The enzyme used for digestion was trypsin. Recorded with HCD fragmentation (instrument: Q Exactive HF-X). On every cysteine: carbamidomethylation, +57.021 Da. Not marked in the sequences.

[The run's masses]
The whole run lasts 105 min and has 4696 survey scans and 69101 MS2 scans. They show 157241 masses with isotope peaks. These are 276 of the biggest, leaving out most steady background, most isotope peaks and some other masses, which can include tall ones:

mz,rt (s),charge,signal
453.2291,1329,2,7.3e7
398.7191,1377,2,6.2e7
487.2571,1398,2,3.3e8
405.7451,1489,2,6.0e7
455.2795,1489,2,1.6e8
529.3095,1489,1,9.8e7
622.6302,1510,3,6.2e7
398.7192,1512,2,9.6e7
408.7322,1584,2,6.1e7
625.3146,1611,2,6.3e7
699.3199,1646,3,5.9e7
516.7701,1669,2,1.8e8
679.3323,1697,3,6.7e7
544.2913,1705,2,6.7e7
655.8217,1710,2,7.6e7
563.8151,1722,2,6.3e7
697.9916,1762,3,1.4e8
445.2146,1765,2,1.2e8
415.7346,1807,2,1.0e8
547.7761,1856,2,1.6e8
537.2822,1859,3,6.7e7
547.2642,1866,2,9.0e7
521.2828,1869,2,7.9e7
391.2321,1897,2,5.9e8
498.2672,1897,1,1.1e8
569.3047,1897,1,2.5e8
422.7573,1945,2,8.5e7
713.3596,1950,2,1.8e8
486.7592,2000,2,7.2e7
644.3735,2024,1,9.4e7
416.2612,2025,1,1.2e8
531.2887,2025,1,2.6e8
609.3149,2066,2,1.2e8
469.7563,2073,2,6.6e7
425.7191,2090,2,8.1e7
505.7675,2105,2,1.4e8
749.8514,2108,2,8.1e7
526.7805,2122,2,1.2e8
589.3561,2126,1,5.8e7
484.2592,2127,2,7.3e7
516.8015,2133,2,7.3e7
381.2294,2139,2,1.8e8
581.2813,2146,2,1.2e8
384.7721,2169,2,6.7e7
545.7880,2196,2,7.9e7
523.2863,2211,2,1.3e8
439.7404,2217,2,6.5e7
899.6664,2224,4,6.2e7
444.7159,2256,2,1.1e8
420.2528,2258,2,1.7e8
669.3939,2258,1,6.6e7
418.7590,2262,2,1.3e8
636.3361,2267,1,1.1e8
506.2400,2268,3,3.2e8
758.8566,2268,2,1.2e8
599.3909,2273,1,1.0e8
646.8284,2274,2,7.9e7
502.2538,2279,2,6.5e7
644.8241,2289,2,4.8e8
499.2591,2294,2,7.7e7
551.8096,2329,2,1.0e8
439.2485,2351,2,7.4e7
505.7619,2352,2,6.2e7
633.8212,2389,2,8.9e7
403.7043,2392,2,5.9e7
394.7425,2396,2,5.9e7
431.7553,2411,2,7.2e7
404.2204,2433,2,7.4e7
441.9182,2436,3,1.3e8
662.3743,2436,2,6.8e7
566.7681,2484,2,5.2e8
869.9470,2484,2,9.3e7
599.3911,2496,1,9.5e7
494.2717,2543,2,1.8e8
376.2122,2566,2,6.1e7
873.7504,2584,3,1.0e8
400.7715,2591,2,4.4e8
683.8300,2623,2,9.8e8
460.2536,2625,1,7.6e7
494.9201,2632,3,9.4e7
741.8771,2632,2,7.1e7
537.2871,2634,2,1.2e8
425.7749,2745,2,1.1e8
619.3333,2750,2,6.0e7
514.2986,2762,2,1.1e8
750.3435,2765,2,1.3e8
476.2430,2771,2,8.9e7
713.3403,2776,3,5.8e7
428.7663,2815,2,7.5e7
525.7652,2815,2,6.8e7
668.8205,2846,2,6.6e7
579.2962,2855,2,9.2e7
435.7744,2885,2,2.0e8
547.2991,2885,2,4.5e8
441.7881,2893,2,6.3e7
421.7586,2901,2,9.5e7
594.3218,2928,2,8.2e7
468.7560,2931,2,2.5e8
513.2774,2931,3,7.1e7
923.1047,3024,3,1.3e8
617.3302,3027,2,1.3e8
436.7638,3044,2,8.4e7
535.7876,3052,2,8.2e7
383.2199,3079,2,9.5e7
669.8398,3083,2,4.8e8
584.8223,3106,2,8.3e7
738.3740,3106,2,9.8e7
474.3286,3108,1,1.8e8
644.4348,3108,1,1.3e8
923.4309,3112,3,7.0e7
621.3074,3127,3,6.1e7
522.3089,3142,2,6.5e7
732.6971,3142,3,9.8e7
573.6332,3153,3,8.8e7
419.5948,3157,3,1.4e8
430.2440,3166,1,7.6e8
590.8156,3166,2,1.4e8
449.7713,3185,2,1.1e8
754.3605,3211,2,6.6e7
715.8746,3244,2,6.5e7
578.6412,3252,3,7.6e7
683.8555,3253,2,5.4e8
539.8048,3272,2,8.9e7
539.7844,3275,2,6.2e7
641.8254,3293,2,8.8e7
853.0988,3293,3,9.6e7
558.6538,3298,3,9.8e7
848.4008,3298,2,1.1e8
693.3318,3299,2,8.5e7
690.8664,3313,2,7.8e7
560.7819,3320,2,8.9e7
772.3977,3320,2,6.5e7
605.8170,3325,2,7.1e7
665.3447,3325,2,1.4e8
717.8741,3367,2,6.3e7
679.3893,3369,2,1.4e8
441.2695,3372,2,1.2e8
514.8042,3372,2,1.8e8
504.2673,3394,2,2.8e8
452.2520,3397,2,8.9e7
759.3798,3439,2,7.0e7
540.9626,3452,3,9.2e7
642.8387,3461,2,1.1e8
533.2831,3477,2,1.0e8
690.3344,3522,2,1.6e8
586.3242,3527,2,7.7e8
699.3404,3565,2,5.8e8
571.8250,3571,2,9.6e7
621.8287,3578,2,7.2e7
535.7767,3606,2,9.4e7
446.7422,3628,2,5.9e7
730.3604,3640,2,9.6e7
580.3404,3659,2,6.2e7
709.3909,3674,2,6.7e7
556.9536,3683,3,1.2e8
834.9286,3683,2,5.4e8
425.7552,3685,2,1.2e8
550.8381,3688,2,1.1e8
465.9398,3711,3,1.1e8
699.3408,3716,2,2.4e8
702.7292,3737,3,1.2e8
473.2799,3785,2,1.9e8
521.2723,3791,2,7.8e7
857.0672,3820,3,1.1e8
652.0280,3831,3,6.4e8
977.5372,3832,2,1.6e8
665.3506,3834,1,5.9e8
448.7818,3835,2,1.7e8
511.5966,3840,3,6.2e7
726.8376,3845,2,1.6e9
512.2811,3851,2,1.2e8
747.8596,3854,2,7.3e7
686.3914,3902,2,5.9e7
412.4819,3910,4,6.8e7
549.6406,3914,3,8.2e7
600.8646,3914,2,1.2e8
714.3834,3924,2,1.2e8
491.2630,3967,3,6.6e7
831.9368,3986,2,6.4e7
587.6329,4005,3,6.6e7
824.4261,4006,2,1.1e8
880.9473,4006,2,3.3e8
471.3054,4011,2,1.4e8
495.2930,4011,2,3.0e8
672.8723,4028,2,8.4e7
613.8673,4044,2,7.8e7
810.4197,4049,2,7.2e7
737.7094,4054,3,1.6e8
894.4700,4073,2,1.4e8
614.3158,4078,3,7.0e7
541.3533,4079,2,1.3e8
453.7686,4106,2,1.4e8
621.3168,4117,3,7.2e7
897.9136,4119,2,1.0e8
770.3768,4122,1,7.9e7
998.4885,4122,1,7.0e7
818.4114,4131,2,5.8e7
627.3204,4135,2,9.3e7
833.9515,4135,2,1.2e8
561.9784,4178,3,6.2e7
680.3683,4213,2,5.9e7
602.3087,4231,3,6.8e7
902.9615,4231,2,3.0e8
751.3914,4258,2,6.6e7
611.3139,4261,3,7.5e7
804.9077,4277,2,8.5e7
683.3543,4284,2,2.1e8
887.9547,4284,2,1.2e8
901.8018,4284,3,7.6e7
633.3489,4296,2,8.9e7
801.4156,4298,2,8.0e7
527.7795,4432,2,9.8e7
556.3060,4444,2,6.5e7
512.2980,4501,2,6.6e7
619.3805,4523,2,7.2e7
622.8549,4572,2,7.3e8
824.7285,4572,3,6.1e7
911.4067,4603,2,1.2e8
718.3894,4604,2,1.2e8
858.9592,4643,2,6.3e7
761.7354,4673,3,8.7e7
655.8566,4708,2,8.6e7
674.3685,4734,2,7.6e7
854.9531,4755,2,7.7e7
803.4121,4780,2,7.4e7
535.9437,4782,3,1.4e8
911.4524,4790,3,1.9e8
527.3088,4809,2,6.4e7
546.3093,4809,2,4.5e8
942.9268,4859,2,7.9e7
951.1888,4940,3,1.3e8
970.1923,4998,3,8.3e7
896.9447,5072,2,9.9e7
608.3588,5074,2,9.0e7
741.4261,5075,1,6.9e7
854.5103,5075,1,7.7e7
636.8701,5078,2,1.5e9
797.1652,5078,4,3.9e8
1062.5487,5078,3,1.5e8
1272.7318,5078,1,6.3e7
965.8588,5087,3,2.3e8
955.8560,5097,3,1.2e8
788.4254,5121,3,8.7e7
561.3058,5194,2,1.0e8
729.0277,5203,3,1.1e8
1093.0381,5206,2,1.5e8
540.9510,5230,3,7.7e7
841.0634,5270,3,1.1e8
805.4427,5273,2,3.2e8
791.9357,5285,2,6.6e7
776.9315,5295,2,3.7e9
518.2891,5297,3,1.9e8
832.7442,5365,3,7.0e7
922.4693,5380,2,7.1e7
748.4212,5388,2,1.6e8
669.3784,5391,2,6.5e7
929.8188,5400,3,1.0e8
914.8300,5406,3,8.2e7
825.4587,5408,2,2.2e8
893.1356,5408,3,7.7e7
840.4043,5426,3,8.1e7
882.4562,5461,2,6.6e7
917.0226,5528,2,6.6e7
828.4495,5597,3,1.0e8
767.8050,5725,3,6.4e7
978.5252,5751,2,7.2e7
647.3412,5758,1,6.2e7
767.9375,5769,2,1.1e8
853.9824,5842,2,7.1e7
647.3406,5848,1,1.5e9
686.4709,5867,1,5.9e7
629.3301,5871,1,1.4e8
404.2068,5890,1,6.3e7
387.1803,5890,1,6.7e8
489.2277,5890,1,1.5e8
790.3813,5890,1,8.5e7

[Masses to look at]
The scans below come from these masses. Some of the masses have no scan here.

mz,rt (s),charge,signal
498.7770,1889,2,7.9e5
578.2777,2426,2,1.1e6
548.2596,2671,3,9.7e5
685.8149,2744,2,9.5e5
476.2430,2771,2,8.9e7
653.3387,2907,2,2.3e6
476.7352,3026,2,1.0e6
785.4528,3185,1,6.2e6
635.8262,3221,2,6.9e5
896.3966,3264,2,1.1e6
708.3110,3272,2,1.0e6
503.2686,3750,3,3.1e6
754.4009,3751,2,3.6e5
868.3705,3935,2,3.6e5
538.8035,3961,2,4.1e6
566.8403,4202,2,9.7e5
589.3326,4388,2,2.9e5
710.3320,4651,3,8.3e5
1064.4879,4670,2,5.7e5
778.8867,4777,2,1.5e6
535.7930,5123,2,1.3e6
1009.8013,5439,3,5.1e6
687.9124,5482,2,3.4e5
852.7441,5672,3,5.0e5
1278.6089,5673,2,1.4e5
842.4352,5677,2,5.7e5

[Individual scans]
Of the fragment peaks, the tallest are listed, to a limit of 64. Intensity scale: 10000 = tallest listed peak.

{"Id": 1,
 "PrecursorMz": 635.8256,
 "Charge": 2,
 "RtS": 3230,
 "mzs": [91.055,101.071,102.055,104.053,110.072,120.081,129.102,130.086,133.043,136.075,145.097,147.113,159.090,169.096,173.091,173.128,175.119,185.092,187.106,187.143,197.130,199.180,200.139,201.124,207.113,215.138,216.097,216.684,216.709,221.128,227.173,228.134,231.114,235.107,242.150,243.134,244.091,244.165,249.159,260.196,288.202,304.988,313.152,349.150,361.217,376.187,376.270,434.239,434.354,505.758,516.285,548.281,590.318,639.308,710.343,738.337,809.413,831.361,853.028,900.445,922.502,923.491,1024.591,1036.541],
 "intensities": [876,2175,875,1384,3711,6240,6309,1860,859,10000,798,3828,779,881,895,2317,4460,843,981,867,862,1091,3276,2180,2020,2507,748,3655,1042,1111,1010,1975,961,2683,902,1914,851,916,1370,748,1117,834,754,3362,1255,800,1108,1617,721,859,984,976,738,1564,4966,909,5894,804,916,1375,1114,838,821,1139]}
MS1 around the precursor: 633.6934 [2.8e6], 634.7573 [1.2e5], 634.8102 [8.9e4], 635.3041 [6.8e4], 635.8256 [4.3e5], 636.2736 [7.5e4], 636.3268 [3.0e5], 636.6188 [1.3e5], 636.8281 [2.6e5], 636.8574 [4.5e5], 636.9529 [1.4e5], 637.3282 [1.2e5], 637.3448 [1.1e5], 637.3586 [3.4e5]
Possible sequences:
* YANIVAYDVSR - confident, 99%
Identified fragments:
y1: 175.12
y3: 361.22
y5: 639.31
y6: 710.34
y7: 809.41
y8: 922.50
y9: 1036.54
b2: 235.11
b3: 349.15
a2: 207.11
imm. Y: 136.08

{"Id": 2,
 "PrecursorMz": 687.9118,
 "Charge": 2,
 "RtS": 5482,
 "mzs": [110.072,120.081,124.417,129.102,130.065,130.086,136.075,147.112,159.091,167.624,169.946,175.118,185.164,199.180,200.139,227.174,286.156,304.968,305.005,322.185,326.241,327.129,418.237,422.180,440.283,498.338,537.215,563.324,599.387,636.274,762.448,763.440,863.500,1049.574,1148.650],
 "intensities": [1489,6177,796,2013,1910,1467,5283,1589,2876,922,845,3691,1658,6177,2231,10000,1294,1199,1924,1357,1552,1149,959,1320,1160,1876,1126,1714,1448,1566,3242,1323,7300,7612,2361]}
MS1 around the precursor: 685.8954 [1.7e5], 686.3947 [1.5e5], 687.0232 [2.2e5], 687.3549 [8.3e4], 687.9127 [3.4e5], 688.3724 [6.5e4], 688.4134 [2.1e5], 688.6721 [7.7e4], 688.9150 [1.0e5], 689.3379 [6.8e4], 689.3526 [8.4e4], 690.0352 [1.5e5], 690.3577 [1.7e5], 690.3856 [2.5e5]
Possible sequences:
* LLVWTYTPLLR - confident, 99%
Identified fragments:
y1: 175.12
y4: 498.34
y5: 599.39
y6: 762.45
y7: 863.50
y8: 1049.57
y9: 1148.65
b2: 227.17
b3: 326.24
a2: 199.18
VW internal: 286.16
imm. Y: 136.08
imm. W: 159.09

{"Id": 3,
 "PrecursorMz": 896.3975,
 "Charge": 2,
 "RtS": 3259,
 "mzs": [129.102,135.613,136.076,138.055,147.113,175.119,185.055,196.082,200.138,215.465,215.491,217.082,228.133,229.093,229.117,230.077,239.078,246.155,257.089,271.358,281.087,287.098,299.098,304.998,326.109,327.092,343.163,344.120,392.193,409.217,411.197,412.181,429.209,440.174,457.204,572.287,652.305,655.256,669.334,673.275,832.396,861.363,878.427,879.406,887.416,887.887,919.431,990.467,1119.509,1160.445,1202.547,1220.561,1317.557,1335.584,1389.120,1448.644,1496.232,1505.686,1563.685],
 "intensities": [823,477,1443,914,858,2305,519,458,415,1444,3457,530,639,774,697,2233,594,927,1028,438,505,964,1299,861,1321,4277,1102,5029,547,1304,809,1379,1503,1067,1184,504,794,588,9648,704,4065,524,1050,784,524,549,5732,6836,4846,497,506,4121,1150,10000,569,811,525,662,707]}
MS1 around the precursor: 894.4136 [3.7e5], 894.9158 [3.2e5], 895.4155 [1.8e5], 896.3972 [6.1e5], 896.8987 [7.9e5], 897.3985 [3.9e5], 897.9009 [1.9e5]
Possible sequences:
* DNGGIDTEASYPYYGR(+14.02) - possible, 50%
Identified fragments:
y2: 246.16
y3: 409.22
y4: 572.29
y5: 669.33
y6: 832.40
y7: 919.43
y8: 990.47
y9: 1119.51
y10: 1220.56
y11: 1335.58
y13: 1505.69
b2: 230.08
b3: 287.10
b4: 344.12
b5: 457.20
b7: 673.28
y3-NH3: 392.19
y5-NH3: 652.31
y10-H2O: 1202.55
b4-H2O: 326.11
b4-NH3: 327.09
b5-NH3: 440.17
a5: 429.21
precursor-NH3++: 887.89
DT internal: 217.08
GGI internal: 228.13
NGG internal: 229.09
ID internal: 229.12
GGID internal: 343.16
imm. Y: 136.08

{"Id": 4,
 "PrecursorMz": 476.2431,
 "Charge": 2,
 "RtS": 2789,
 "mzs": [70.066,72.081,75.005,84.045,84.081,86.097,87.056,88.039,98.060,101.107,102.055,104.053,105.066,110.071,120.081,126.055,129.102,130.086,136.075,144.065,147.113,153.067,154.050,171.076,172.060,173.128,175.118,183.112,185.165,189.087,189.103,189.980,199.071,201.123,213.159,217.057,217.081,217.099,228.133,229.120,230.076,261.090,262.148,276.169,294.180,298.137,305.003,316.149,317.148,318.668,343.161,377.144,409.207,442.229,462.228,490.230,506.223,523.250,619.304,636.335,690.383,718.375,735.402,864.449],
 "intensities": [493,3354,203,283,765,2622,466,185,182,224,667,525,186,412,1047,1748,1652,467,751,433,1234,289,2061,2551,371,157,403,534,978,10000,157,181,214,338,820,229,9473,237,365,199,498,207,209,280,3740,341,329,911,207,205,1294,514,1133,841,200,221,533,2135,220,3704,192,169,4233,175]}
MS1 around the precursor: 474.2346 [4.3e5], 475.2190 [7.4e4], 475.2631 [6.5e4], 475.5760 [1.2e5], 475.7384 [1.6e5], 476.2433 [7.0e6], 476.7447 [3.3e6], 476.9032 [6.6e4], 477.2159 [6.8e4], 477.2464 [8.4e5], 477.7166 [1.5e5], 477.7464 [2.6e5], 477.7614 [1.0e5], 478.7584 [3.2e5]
Possible sequences:
* SEVLDNFK - likely, 80%
* SEVLNDFK - unlikely, 15%
Two adjacent residues could be the other way round.
Identified fragments, assuming the first:
y1: 147.11
y2: 294.18
y4: 523.25
y5: 636.34
y5++: 318.67
y6: 735.40
y7: 864.45
b2: 217.08
b3: 316.15
y1-H2O: 129.10
y1-NH3: 130.09
y2-H2O: 276.17
y4-NH3: 506.22
y5-NH3: 619.30
y6-NH3: 718.38
b2-H2O: 199.07
b3-H2O: 298.14
a2: 189.09
VL-CO internal: 185.17
EV-CO internal: 201.12
VL internal: 213.16
EV internal: 229.12
DN internal: 230.08
LDN internal: 343.16
DNF internal: 377.14
VLDN internal: 442.23
LDNF internal: 490.23
imm. V: 72.08
imm. E-H2O: 84.05
imm. K-NH3: 84.08
imm. L/I: 86.10
imm. N: 87.06
imm. D: 88.04
imm. K: 101.11
imm. E: 102.06
imm. F: 120.08

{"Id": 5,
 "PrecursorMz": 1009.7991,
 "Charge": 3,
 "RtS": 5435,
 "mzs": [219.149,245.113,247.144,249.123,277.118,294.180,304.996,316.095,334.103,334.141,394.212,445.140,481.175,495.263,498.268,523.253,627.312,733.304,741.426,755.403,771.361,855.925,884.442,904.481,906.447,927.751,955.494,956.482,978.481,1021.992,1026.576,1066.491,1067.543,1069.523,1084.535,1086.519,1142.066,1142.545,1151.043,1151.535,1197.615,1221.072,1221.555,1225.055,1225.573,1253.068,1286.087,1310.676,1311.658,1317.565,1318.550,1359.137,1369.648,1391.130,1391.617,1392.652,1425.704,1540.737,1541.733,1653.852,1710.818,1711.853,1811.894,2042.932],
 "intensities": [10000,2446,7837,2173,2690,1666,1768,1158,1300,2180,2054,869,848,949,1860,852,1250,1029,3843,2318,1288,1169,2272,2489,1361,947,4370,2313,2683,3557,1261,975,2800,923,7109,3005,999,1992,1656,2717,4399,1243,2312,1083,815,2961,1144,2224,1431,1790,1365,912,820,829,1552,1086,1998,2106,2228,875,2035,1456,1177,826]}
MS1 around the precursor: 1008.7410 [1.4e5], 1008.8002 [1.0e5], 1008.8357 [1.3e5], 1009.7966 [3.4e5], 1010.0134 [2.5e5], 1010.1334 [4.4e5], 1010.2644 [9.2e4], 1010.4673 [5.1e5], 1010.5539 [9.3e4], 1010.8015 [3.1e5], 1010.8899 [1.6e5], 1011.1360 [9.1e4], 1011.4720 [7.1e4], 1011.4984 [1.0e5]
Possible sequences: not identified

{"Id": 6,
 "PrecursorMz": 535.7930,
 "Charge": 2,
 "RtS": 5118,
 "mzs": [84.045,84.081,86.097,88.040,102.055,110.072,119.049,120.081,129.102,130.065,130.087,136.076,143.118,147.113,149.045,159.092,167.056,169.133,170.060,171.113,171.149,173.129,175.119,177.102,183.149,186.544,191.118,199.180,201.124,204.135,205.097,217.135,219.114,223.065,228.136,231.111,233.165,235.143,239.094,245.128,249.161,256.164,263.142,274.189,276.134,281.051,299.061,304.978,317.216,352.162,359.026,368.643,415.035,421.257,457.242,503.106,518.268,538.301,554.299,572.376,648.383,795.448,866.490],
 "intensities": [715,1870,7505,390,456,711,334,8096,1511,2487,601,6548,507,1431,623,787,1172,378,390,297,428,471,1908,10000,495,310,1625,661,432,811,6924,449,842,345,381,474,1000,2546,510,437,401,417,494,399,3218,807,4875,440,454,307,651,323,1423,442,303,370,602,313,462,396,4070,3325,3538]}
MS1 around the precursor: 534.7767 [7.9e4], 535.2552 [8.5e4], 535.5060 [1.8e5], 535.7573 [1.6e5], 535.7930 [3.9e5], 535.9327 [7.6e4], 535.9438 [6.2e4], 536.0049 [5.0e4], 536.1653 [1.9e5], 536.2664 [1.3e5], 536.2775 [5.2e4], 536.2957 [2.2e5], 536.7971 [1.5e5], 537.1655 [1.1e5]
Possible sequences:
* GFAFINFVR - confident, 99%
Identified fragments:
y1: 175.12
y2: 274.19
y3: 421.26
y5: 648.38
y6: 795.45
y7: 866.49
b2: 205.10
b3: 276.13
a2: 177.10
FA-CO internal: 191.12
FA internal: 219.11
IN internal: 228.14
imm. L/I: 86.10
imm. F: 120.08

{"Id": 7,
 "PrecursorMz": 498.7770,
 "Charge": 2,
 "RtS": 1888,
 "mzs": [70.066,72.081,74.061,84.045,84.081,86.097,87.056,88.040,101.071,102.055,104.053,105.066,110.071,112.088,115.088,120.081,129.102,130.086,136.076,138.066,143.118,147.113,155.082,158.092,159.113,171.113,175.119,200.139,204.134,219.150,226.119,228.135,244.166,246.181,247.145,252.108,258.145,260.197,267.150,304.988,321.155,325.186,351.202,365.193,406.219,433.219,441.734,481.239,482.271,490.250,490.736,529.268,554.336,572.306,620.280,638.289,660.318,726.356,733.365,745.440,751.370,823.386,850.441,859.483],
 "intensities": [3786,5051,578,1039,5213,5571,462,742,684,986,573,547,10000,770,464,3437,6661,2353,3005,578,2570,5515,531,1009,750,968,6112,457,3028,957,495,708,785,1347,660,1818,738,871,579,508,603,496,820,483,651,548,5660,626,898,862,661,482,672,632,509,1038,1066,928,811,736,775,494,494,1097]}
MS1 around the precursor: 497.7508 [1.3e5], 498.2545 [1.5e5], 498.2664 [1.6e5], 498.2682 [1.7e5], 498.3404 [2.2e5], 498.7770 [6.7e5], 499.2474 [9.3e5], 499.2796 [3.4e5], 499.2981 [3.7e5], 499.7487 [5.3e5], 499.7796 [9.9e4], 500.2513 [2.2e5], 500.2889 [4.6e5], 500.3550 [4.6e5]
Possible sequences:
* HVQEKDLK - possible, 50%
* HGLGEDLKK - unlikely, 10%
* HGESVNLLK - unlikely, 5%
The evidence is split between these peptides.
Identified fragments, assuming the first:
y1: 147.11
y2: 260.20
y7: 859.48
b3: 365.19
b7: 850.44
y1-H2O: 129.10
y1-NH3: 130.09
imm. V: 72.08
imm. E-H2O: 84.05
imm. K-NH3: 84.08
imm. L/I: 86.10
imm. D: 88.04
imm. Q: 101.07
imm. E: 102.06
imm. H: 110.07

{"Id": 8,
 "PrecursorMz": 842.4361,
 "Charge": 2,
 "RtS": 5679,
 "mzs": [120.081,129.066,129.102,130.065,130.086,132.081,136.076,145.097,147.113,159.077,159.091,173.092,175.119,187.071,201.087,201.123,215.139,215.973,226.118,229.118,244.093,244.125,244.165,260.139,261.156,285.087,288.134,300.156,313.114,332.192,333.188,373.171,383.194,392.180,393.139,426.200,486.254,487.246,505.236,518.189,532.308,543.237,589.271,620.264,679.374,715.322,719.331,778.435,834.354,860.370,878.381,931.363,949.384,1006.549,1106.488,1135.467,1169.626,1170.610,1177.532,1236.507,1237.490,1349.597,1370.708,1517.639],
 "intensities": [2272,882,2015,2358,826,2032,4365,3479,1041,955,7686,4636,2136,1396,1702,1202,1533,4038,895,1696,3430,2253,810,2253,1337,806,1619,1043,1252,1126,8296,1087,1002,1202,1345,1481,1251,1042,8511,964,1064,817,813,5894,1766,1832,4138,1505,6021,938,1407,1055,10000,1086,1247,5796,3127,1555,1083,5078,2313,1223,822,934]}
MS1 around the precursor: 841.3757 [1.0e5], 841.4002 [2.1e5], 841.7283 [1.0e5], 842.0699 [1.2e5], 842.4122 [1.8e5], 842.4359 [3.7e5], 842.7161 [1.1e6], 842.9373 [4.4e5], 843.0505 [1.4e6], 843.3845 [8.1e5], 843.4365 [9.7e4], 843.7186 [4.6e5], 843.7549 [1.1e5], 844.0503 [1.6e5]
Possible sequences:
* ADGASIYDLVFSLANK - confident, 99%
Identified fragments:
y1: 147.11
y2: 261.16
y3: 332.19
y5: 532.31
y6: 679.37
y7: 778.44
y9: 1006.55
y10: 1169.63
b2: 187.07
b3: 244.09
y1-H2O: 129.10
y1-NH3: 130.09
y2-NH3: 244.13
a2: 159.08
imm. F: 120.08
imm. Y: 136.08

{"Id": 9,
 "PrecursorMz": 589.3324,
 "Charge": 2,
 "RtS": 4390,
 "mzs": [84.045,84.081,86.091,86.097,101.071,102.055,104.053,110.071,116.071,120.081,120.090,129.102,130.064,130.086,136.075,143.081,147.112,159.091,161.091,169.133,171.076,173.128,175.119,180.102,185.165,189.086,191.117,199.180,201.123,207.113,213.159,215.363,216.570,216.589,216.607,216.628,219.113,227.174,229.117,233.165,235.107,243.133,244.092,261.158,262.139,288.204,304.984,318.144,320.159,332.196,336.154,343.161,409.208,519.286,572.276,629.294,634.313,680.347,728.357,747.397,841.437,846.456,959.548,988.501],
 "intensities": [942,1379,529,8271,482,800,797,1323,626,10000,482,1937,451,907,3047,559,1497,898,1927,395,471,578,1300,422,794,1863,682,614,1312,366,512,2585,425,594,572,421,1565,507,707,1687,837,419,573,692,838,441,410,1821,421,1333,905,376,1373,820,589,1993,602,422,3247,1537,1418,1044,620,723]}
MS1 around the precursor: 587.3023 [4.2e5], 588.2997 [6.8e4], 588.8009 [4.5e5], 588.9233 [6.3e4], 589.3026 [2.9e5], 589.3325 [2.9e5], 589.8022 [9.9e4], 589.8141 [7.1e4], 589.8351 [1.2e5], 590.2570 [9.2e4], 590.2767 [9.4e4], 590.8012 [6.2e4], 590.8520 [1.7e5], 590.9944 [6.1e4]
Possible sequences:
* FALVIDGSSLR - confident, 99%
Identified fragments:
y1: 175.12
y2: 288.20
y5: 519.29
y6: 634.31
y7: 747.40
y8: 846.46
y9: 959.55
b2: 219.11
b3: 332.20
a2: 191.12
imm. L/I: 86.10
imm. F: 120.08

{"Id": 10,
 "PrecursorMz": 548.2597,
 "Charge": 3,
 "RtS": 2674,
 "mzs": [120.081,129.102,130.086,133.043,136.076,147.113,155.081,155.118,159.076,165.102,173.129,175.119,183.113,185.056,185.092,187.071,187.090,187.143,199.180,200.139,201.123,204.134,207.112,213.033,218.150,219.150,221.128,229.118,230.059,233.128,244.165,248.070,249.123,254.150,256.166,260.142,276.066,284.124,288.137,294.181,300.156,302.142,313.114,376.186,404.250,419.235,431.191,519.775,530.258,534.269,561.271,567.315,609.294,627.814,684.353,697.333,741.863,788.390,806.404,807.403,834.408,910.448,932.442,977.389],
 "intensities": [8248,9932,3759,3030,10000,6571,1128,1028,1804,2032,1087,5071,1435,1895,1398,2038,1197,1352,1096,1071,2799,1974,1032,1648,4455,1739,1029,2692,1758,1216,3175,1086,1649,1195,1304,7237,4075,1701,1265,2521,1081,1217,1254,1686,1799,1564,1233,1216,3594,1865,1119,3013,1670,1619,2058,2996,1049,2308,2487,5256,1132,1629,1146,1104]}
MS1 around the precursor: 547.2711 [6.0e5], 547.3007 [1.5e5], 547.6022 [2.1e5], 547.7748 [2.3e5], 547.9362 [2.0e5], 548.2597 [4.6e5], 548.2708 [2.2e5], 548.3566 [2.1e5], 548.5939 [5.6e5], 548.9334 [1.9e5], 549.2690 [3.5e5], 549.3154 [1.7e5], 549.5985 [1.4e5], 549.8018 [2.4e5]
Possible sequences: unassigned

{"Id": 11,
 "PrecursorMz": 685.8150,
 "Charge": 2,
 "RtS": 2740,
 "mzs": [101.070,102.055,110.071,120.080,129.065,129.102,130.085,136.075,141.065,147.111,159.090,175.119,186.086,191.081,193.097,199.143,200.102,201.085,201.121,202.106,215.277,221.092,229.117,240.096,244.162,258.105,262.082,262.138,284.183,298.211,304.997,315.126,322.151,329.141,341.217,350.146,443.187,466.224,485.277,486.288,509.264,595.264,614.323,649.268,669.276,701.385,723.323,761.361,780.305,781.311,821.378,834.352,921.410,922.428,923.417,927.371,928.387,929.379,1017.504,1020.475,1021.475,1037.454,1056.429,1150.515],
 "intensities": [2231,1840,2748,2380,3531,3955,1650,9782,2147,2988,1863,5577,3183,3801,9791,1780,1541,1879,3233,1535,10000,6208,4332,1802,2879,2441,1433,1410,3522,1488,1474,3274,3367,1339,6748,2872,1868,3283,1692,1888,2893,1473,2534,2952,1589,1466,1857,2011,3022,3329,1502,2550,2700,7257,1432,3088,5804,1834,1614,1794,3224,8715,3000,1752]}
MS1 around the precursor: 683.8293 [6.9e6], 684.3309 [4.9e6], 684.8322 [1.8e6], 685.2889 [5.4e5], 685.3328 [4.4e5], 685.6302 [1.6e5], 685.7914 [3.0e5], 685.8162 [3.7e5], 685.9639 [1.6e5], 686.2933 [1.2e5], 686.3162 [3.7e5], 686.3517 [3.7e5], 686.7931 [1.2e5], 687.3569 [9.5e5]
Possible sequences:
* GYIDAQQEGFDK - confident, 99%
Identified fragments:
y1: 147.11
y2: 262.14
y4: 466.22
y5: 595.26
y6: 723.32
y8: 922.43
y9: 1037.45
y10: 1150.52
b2: 221.09
y1-H2O: 129.10
y1-NH3: 130.09
y7-NH3: 834.35
a2: 193.10
DAQ internal: 315.13
DAQQ internal: 443.19
imm. Q: 101.07
imm. E: 102.06
imm. F: 120.08
imm. Y: 136.08

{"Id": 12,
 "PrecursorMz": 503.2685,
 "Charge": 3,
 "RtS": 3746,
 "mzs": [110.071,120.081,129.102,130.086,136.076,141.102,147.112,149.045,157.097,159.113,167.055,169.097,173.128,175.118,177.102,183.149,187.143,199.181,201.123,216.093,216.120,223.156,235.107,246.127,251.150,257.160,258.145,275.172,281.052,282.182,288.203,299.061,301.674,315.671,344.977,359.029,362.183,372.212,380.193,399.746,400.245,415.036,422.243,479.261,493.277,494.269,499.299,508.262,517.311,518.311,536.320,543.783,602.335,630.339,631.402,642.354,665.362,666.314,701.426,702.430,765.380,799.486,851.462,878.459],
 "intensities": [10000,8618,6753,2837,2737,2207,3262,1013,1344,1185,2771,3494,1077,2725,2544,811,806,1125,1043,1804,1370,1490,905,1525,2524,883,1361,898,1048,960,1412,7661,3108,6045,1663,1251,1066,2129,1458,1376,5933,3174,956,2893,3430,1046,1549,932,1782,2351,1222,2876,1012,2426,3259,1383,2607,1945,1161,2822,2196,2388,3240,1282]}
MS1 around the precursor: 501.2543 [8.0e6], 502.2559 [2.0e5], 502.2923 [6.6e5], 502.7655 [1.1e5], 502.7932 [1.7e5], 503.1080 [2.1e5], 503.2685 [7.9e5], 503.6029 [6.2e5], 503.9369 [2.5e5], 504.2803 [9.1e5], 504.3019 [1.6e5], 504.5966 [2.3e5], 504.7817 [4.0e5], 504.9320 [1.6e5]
Possible sequences:
* HLELHLVDEFQK - confident, 99%
Identified fragments:
y1: 147.11
y2: 275.17
y3: 422.24
y5: 666.31
y6: 765.38
y7: 878.46
y8++: 508.26
b2: 251.15
b3: 380.19
b4: 493.28
b5: 630.34
b5++: 315.67
b6++: 372.21
b8++: 479.26
b9++: 543.78
y1-H2O: 129.10
y1-NH3: 130.09
y2-H2O: 257.16
y2-NH3: 258.15
b3-H2O: 362.18
a2: 223.16
imm. H: 110.07
imm. F: 120.08

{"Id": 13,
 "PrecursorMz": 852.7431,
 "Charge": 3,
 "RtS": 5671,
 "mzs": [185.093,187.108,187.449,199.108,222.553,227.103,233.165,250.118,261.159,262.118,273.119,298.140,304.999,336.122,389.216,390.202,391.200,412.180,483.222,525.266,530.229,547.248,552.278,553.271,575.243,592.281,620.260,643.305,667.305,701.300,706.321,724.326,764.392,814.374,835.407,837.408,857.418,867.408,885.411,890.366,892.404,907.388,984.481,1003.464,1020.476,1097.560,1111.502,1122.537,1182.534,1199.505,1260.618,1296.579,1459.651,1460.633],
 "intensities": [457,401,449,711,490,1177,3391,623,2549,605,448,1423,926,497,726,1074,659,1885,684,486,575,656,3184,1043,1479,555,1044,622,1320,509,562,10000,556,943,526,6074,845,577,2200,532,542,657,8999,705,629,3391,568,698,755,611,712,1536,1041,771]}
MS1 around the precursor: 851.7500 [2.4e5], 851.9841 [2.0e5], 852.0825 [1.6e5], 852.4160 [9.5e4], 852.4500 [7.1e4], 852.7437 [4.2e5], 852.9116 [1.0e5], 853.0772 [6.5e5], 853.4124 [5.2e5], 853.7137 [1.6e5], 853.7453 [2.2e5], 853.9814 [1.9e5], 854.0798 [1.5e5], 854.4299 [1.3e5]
Possible sequences:
* LFEYGGFAPEANYLFLGDYVDR - confident, 99%
Identified fragments:
y3: 389.22
y4: 552.28
y6: 724.33
y7: 837.41
y8: 984.48
y9: 1097.56
y10: 1260.62
b2: 261.16
b3: 390.20
b4: 553.27
b6: 667.31
b7: 814.37
b8: 885.41
b10: 1111.50
b11: 1182.53
b12: 1296.58
b13: 1459.65
y2-NH3: 273.12
y6-H2O: 706.32
b5-H2O: 592.28
b8-H2O: 867.41
a2: 233.17
a4: 525.27
a8: 857.42
PE-CO internal: 199.11
PE internal: 227.10
GGF internal: 262.12
APE internal: 298.14
PEAN internal: 412.18
PEANY internal: 575.24

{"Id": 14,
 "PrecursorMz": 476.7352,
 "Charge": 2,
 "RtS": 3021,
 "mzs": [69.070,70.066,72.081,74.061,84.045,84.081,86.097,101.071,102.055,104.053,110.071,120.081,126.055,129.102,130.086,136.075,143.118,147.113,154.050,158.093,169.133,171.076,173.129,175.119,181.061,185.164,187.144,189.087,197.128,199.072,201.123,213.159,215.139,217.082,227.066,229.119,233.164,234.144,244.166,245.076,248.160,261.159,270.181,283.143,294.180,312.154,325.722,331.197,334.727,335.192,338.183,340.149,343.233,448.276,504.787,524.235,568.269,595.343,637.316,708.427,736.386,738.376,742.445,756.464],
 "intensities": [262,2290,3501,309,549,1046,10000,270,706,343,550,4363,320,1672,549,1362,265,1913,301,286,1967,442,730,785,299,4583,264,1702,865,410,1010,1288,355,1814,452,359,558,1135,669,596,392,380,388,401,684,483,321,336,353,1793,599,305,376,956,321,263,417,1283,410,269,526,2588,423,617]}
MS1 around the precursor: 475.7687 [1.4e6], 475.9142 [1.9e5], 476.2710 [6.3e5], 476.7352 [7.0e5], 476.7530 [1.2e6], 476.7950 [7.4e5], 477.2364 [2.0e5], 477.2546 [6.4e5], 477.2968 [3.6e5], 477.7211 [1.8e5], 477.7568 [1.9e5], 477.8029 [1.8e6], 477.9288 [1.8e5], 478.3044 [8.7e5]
Possible sequences:
* SEVLDN(+0.98)FK - likely, 75%
Identified fragments:
y1: 147.11
y2: 294.18
y4: 524.24
y5: 637.32
y6: 736.39
b2: 217.08
y1-H2O: 129.10
y1-NH3: 130.09
b2-H2O: 199.07
a2: 189.09
imm. V: 72.08
imm. E-H2O: 84.05
imm. K-NH3: 84.08
imm. L/I: 86.10
imm. E: 102.06
imm. F: 120.08

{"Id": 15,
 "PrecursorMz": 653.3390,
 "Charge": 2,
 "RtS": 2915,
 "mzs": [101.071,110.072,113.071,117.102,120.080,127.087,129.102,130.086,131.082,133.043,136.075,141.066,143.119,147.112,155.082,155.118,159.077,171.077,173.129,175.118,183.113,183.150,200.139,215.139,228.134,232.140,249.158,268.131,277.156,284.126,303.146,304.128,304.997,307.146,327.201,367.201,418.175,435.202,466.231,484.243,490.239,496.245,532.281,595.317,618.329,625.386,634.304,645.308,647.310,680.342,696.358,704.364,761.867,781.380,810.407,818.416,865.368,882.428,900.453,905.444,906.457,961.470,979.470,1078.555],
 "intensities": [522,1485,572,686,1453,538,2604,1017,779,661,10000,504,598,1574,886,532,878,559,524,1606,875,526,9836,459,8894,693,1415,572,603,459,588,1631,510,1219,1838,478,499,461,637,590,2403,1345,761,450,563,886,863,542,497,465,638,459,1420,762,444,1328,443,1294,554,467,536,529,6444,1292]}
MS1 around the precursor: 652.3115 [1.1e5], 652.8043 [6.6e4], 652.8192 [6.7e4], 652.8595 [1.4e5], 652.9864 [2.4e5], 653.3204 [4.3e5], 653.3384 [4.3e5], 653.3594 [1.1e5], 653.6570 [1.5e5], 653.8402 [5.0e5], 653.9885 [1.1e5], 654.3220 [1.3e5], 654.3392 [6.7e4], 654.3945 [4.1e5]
Possible sequences:
* NIVPGETVYGEK - confident, 99%
Identified fragments:
y1: 147.11
y4: 496.25
y5: 595.32
y6: 696.36
y8: 882.43
y9: 979.47
y9++: 490.24
y10: 1078.56
b2: 228.13
b3: 327.20
y1-H2O: 129.10
y1-NH3: 130.09
y9-H2O: 961.47
a2: 200.14
PG-CO internal: 127.09
PG internal: 155.08
PGE internal: 284.13
PGETV internal: 484.24
imm. Y: 136.08

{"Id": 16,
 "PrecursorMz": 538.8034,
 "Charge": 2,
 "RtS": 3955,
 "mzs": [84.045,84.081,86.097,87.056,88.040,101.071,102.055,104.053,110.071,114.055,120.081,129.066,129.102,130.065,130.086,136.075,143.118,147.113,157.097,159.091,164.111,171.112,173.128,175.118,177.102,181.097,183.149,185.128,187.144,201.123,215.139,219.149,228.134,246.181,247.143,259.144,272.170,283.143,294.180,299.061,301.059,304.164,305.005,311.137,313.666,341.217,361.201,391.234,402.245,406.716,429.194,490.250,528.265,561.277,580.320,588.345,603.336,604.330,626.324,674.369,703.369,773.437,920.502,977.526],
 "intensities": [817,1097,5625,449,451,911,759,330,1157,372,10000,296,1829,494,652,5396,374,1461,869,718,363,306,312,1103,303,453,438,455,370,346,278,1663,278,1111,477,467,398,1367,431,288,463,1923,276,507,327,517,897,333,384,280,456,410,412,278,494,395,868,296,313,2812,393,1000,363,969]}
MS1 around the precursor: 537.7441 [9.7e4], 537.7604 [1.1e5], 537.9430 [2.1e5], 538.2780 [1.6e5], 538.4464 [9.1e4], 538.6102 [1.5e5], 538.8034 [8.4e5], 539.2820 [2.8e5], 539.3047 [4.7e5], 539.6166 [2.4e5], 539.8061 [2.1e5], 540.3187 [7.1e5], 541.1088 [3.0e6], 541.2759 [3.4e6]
Possible sequences:
* VGFVALEDVK - confident, 99%
Identified fragments:
y1: 147.11
y2: 246.18
y4: 490.25
y5: 603.34
y6: 674.37
y7: 773.44
y8: 920.50
y9: 977.53
b2: 157.10
b3: 304.16
y1-NH3: 130.09
a2: 129.10
VA-CO internal: 143.12
VA internal: 171.11
AL internal: 185.13
FV-CO internal: 219.15
FV internal: 247.14
ALED internal: 429.19
imm. E-H2O: 84.05
imm. K-NH3: 84.08
imm. L/I: 86.10
imm. D: 88.04
imm. E: 102.06
imm. F: 120.08

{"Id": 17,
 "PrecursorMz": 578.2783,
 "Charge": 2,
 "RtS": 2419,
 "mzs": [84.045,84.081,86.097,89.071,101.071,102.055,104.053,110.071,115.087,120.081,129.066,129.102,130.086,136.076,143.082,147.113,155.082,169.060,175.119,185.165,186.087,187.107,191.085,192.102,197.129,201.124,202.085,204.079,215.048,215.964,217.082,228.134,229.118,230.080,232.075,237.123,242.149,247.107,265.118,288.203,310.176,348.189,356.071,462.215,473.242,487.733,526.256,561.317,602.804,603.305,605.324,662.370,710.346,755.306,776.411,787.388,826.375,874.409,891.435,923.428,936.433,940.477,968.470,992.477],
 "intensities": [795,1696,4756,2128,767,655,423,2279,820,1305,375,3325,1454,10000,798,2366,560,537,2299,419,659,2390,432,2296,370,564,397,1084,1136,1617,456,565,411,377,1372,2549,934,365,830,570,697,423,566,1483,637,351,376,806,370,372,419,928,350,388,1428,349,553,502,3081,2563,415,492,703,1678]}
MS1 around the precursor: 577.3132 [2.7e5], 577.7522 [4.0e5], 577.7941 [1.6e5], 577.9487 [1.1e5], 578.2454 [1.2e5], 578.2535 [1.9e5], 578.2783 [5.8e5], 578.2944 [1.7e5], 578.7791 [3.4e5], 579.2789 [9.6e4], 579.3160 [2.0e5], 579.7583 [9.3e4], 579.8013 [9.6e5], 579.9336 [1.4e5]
Possible sequences:
* YTDNTCIIR - confident, 99%
Identified fragments:
y1: 175.12
y2: 288.20
y4: 561.32
y5: 662.37
y6: 776.41
y7: 891.44
y8: 992.48
b2: 265.12
y7-NH3: 874.41
b2-H2O: 247.11
a2: 237.12
imm. L/I: 86.10
imm. Y: 136.08

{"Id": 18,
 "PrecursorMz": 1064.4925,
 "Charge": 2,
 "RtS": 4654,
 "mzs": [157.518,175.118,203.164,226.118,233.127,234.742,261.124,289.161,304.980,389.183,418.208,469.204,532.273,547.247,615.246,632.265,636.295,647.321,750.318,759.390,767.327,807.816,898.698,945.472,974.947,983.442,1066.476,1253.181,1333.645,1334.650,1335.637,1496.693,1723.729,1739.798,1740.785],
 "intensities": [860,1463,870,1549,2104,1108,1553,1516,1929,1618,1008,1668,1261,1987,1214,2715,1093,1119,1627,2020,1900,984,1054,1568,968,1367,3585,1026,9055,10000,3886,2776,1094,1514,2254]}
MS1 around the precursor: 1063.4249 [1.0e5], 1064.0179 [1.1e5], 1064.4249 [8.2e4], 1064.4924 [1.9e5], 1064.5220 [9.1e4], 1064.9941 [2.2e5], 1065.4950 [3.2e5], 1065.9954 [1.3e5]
Possible sequences:
* YPQNEYPYQWLVEENR - confident, 99%
Identified fragments:
y1: 175.12
y2: 289.16
y3: 418.21
y4: 547.25
y6: 759.39
y7: 945.47
y10: 1333.65
y11: 1496.69
y13: 1739.80
b2: 261.12
b3: 389.18
b5: 632.27
b5-NH3: 615.25
a2: 233.13
PQ internal: 226.12
PQNE internal: 469.20
y10 M+1: 1334.65

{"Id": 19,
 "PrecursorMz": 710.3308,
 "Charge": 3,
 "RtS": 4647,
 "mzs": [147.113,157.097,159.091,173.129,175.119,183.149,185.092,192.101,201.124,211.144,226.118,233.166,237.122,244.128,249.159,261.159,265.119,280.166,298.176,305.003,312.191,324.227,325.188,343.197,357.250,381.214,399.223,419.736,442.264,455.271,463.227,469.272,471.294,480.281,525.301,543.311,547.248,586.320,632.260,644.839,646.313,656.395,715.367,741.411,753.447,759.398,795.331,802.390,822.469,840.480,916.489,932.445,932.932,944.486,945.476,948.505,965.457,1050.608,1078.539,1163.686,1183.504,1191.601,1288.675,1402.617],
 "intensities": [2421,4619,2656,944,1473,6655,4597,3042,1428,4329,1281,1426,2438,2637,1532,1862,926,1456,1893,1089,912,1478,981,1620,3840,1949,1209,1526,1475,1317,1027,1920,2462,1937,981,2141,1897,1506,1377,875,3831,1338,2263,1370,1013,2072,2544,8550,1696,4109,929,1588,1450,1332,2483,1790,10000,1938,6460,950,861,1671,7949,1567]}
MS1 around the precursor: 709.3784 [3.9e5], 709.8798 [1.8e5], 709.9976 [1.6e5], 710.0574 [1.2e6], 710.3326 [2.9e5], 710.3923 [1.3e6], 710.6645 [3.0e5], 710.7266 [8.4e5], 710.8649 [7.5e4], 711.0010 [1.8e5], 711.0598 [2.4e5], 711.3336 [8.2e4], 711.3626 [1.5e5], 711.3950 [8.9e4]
Possible sequences:
* YPQNEYPYQWLVEENR at M+1 - probable, 90%
Identified fragments:
y1: 175.12
y4: 547.25
y5: 646.31
y6: 759.40
y7: 945.48
b5: 632.26
b6: 795.33
b9: 1183.50
y4-H2O++: 265.12
imm. W: 159.09

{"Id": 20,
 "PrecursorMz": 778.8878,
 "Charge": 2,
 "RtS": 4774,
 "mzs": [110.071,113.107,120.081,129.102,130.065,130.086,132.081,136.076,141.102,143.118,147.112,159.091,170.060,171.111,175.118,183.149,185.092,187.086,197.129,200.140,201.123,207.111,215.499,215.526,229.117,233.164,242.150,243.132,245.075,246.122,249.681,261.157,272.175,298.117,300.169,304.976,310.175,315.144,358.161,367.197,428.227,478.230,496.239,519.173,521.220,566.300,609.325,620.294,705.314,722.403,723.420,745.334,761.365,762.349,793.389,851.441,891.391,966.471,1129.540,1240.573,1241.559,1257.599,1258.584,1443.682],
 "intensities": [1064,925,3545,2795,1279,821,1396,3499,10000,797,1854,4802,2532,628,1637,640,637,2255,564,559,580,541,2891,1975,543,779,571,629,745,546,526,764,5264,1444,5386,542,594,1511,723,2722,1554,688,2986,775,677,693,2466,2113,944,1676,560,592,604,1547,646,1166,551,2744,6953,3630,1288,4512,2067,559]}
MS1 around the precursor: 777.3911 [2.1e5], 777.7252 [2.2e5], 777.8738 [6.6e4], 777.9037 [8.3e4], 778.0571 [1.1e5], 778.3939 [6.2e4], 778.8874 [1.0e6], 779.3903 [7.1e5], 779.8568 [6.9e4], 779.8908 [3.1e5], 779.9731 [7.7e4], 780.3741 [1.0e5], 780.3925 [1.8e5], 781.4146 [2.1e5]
Possible sequences:
* IWQYDELLEGYK - confident, 99%
Identified fragments:
y1: 147.11
y2: 310.18
y3: 367.20
y4: 496.24
y5: 609.33
y6: 722.40
y7: 851.44
y8: 966.47
y9: 1129.54
y10: 1257.60
y11: 1443.68
b2: 300.17
b3: 428.23
y1-H2O: 129.10
y1-NH3: 130.09
y4-H2O: 478.23
y10-NH3: 1240.57
y10-H2O++: 620.29
a2: 272.18
EL internal: 243.13
DE internal: 245.08
WQ internal: 315.14
DEL internal: 358.16
YDEL internal: 521.22
imm. Y: 136.08
imm. W: 159.09

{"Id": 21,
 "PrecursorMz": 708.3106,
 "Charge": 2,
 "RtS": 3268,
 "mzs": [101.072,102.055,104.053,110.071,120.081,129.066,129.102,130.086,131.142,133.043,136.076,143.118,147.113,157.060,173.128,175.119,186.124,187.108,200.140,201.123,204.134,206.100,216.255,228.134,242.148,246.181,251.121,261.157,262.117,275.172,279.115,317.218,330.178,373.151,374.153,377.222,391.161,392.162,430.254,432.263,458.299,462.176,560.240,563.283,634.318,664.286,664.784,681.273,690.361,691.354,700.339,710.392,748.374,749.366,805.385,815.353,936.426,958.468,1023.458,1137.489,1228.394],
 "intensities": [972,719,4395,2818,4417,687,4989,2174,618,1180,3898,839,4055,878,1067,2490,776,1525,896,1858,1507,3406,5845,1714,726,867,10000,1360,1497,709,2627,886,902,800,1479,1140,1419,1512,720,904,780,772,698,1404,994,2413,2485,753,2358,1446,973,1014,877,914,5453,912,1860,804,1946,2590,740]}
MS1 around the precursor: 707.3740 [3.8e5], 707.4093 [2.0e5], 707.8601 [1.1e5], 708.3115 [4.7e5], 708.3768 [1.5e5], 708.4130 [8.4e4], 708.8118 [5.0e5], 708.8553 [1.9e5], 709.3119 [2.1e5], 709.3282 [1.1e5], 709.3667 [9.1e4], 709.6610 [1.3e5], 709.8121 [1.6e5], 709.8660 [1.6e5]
Possible sequences:
* MFNSMGNAGEMVK - confident, 99%
Identified fragments:
y1: 147.11
y2: 246.18
y3: 377.22
y5: 563.28
y6: 634.32
y8: 805.39
y9: 936.43
y10: 1023.46
b2: 279.12
y1-H2O: 129.10
y1-NH3: 130.09
b4-H2O: 462.18
a2: 251.12
AG-CO internal: 101.07
AG internal: 129.07
FN internal: 262.12
imm. E: 102.06
imm. M: 104.05
imm. F: 120.08

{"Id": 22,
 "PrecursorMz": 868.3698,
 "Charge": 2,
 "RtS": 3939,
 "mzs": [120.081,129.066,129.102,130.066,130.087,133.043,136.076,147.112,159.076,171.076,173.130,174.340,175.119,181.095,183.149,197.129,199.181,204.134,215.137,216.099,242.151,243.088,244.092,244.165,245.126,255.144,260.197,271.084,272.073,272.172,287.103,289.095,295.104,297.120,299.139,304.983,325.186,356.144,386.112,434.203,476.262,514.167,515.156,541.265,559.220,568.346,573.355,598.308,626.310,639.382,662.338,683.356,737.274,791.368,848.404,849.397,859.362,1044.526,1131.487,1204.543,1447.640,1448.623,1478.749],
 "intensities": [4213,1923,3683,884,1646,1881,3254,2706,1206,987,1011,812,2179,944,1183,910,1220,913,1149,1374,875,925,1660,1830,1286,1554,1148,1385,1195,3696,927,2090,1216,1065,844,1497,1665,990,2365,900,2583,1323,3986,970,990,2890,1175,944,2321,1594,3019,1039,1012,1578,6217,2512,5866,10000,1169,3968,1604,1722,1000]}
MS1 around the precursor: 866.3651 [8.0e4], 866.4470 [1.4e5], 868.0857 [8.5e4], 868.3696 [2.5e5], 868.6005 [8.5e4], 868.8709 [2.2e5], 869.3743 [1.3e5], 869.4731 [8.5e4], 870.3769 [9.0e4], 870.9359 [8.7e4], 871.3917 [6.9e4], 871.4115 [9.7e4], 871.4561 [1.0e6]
Possible sequences:
* QCNECPVGEWGFPR - confident, 99%
Identified fragments:
y1: 175.12
y2: 272.17
y4: 476.26
y5: 662.34
y7: 848.40
y9: 1044.53
y10: 1204.54
y12: 1447.64
b2: 289.10
y2-NH3: 255.14
b2-H2O: 271.08
b2-NH3: 272.07
b3-NH3: 386.11
b4-H2O: 514.17
b4-NH3: 515.16
precursor-H2O++: 859.36
PV internal: 197.13
NE-CO internal: 216.10
NE internal: 244.09
FP internal: 245.13
imm. F: 120.08
imm. C(cam): 133.04

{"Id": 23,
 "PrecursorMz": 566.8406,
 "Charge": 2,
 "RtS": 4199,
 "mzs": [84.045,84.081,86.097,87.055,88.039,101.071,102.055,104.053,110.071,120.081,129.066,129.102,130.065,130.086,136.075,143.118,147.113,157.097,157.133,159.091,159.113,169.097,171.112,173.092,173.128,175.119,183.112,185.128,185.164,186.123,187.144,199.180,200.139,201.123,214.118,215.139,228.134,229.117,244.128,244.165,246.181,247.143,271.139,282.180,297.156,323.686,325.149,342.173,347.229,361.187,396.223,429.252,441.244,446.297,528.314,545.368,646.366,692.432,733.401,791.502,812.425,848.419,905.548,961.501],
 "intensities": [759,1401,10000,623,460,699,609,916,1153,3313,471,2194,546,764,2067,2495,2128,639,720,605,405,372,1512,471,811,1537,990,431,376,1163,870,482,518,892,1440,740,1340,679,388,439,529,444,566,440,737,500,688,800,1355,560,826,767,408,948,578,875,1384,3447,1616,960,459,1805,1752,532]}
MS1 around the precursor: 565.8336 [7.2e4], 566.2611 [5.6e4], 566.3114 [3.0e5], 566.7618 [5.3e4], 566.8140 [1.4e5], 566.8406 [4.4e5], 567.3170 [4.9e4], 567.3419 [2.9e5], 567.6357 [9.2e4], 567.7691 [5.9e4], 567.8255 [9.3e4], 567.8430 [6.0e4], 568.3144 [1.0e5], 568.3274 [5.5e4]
Possible sequences:
* AGVNVFVVTVK - confident, 99%
Identified fragments:
y1: 147.11
y2: 246.18
y3: 347.23
y4: 446.30
y5: 545.37
y6: 692.43
y7: 791.50
y8: 905.55
b2: 129.07
b3: 228.13
b4: 342.17
b5: 441.24
y1-H2O: 129.10
y1-NH3: 130.09
b4-NH3: 325.15
a2: 101.07
a3: 200.14
GVN internal: 271.14
NVF internal: 361.19
imm. K-NH3: 84.08
imm. N: 87.06
imm. F: 120.08

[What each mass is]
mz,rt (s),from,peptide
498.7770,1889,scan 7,HVQEKDLK (uncertain)
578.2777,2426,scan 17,YTDNTCIIR
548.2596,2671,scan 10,no label
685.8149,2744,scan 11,GYIDAQQEGFDK
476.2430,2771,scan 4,SEVLDNFK (uncertain)
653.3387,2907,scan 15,NIVPGETVYGEK
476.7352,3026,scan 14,SEVLDN(+0.98)FK (uncertain)
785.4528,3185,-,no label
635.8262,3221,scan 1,YANIVAYDVSR
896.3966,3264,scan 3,DNGGIDTEASYPYYGR(+14.02) (uncertain)
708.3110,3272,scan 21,MFNSMGNAGEMVK
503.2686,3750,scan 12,HLELHLVDEFQK
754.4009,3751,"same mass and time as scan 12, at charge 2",HLELHLVDEFQK
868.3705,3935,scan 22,QCNECPVGEWGFPR
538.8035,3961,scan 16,VGFVALEDVK
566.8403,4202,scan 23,AGVNVFVVTVK
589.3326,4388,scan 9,FALVIDGSSLR
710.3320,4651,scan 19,YPQNEYPYQWLVEENR at M+1
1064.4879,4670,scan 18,YPQNEYPYQWLVEENR
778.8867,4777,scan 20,IWQYDELLEGYK
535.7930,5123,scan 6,GFAFINFVR
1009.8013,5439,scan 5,no label
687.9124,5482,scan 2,LLVWTYTPLLR
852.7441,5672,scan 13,LFEYGGFAPEANYLFLGDYVDR
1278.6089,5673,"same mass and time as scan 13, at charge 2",LFEYGGFAPEANYLFLGDYVDR
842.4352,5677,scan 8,ADGASIYDLVFSLANK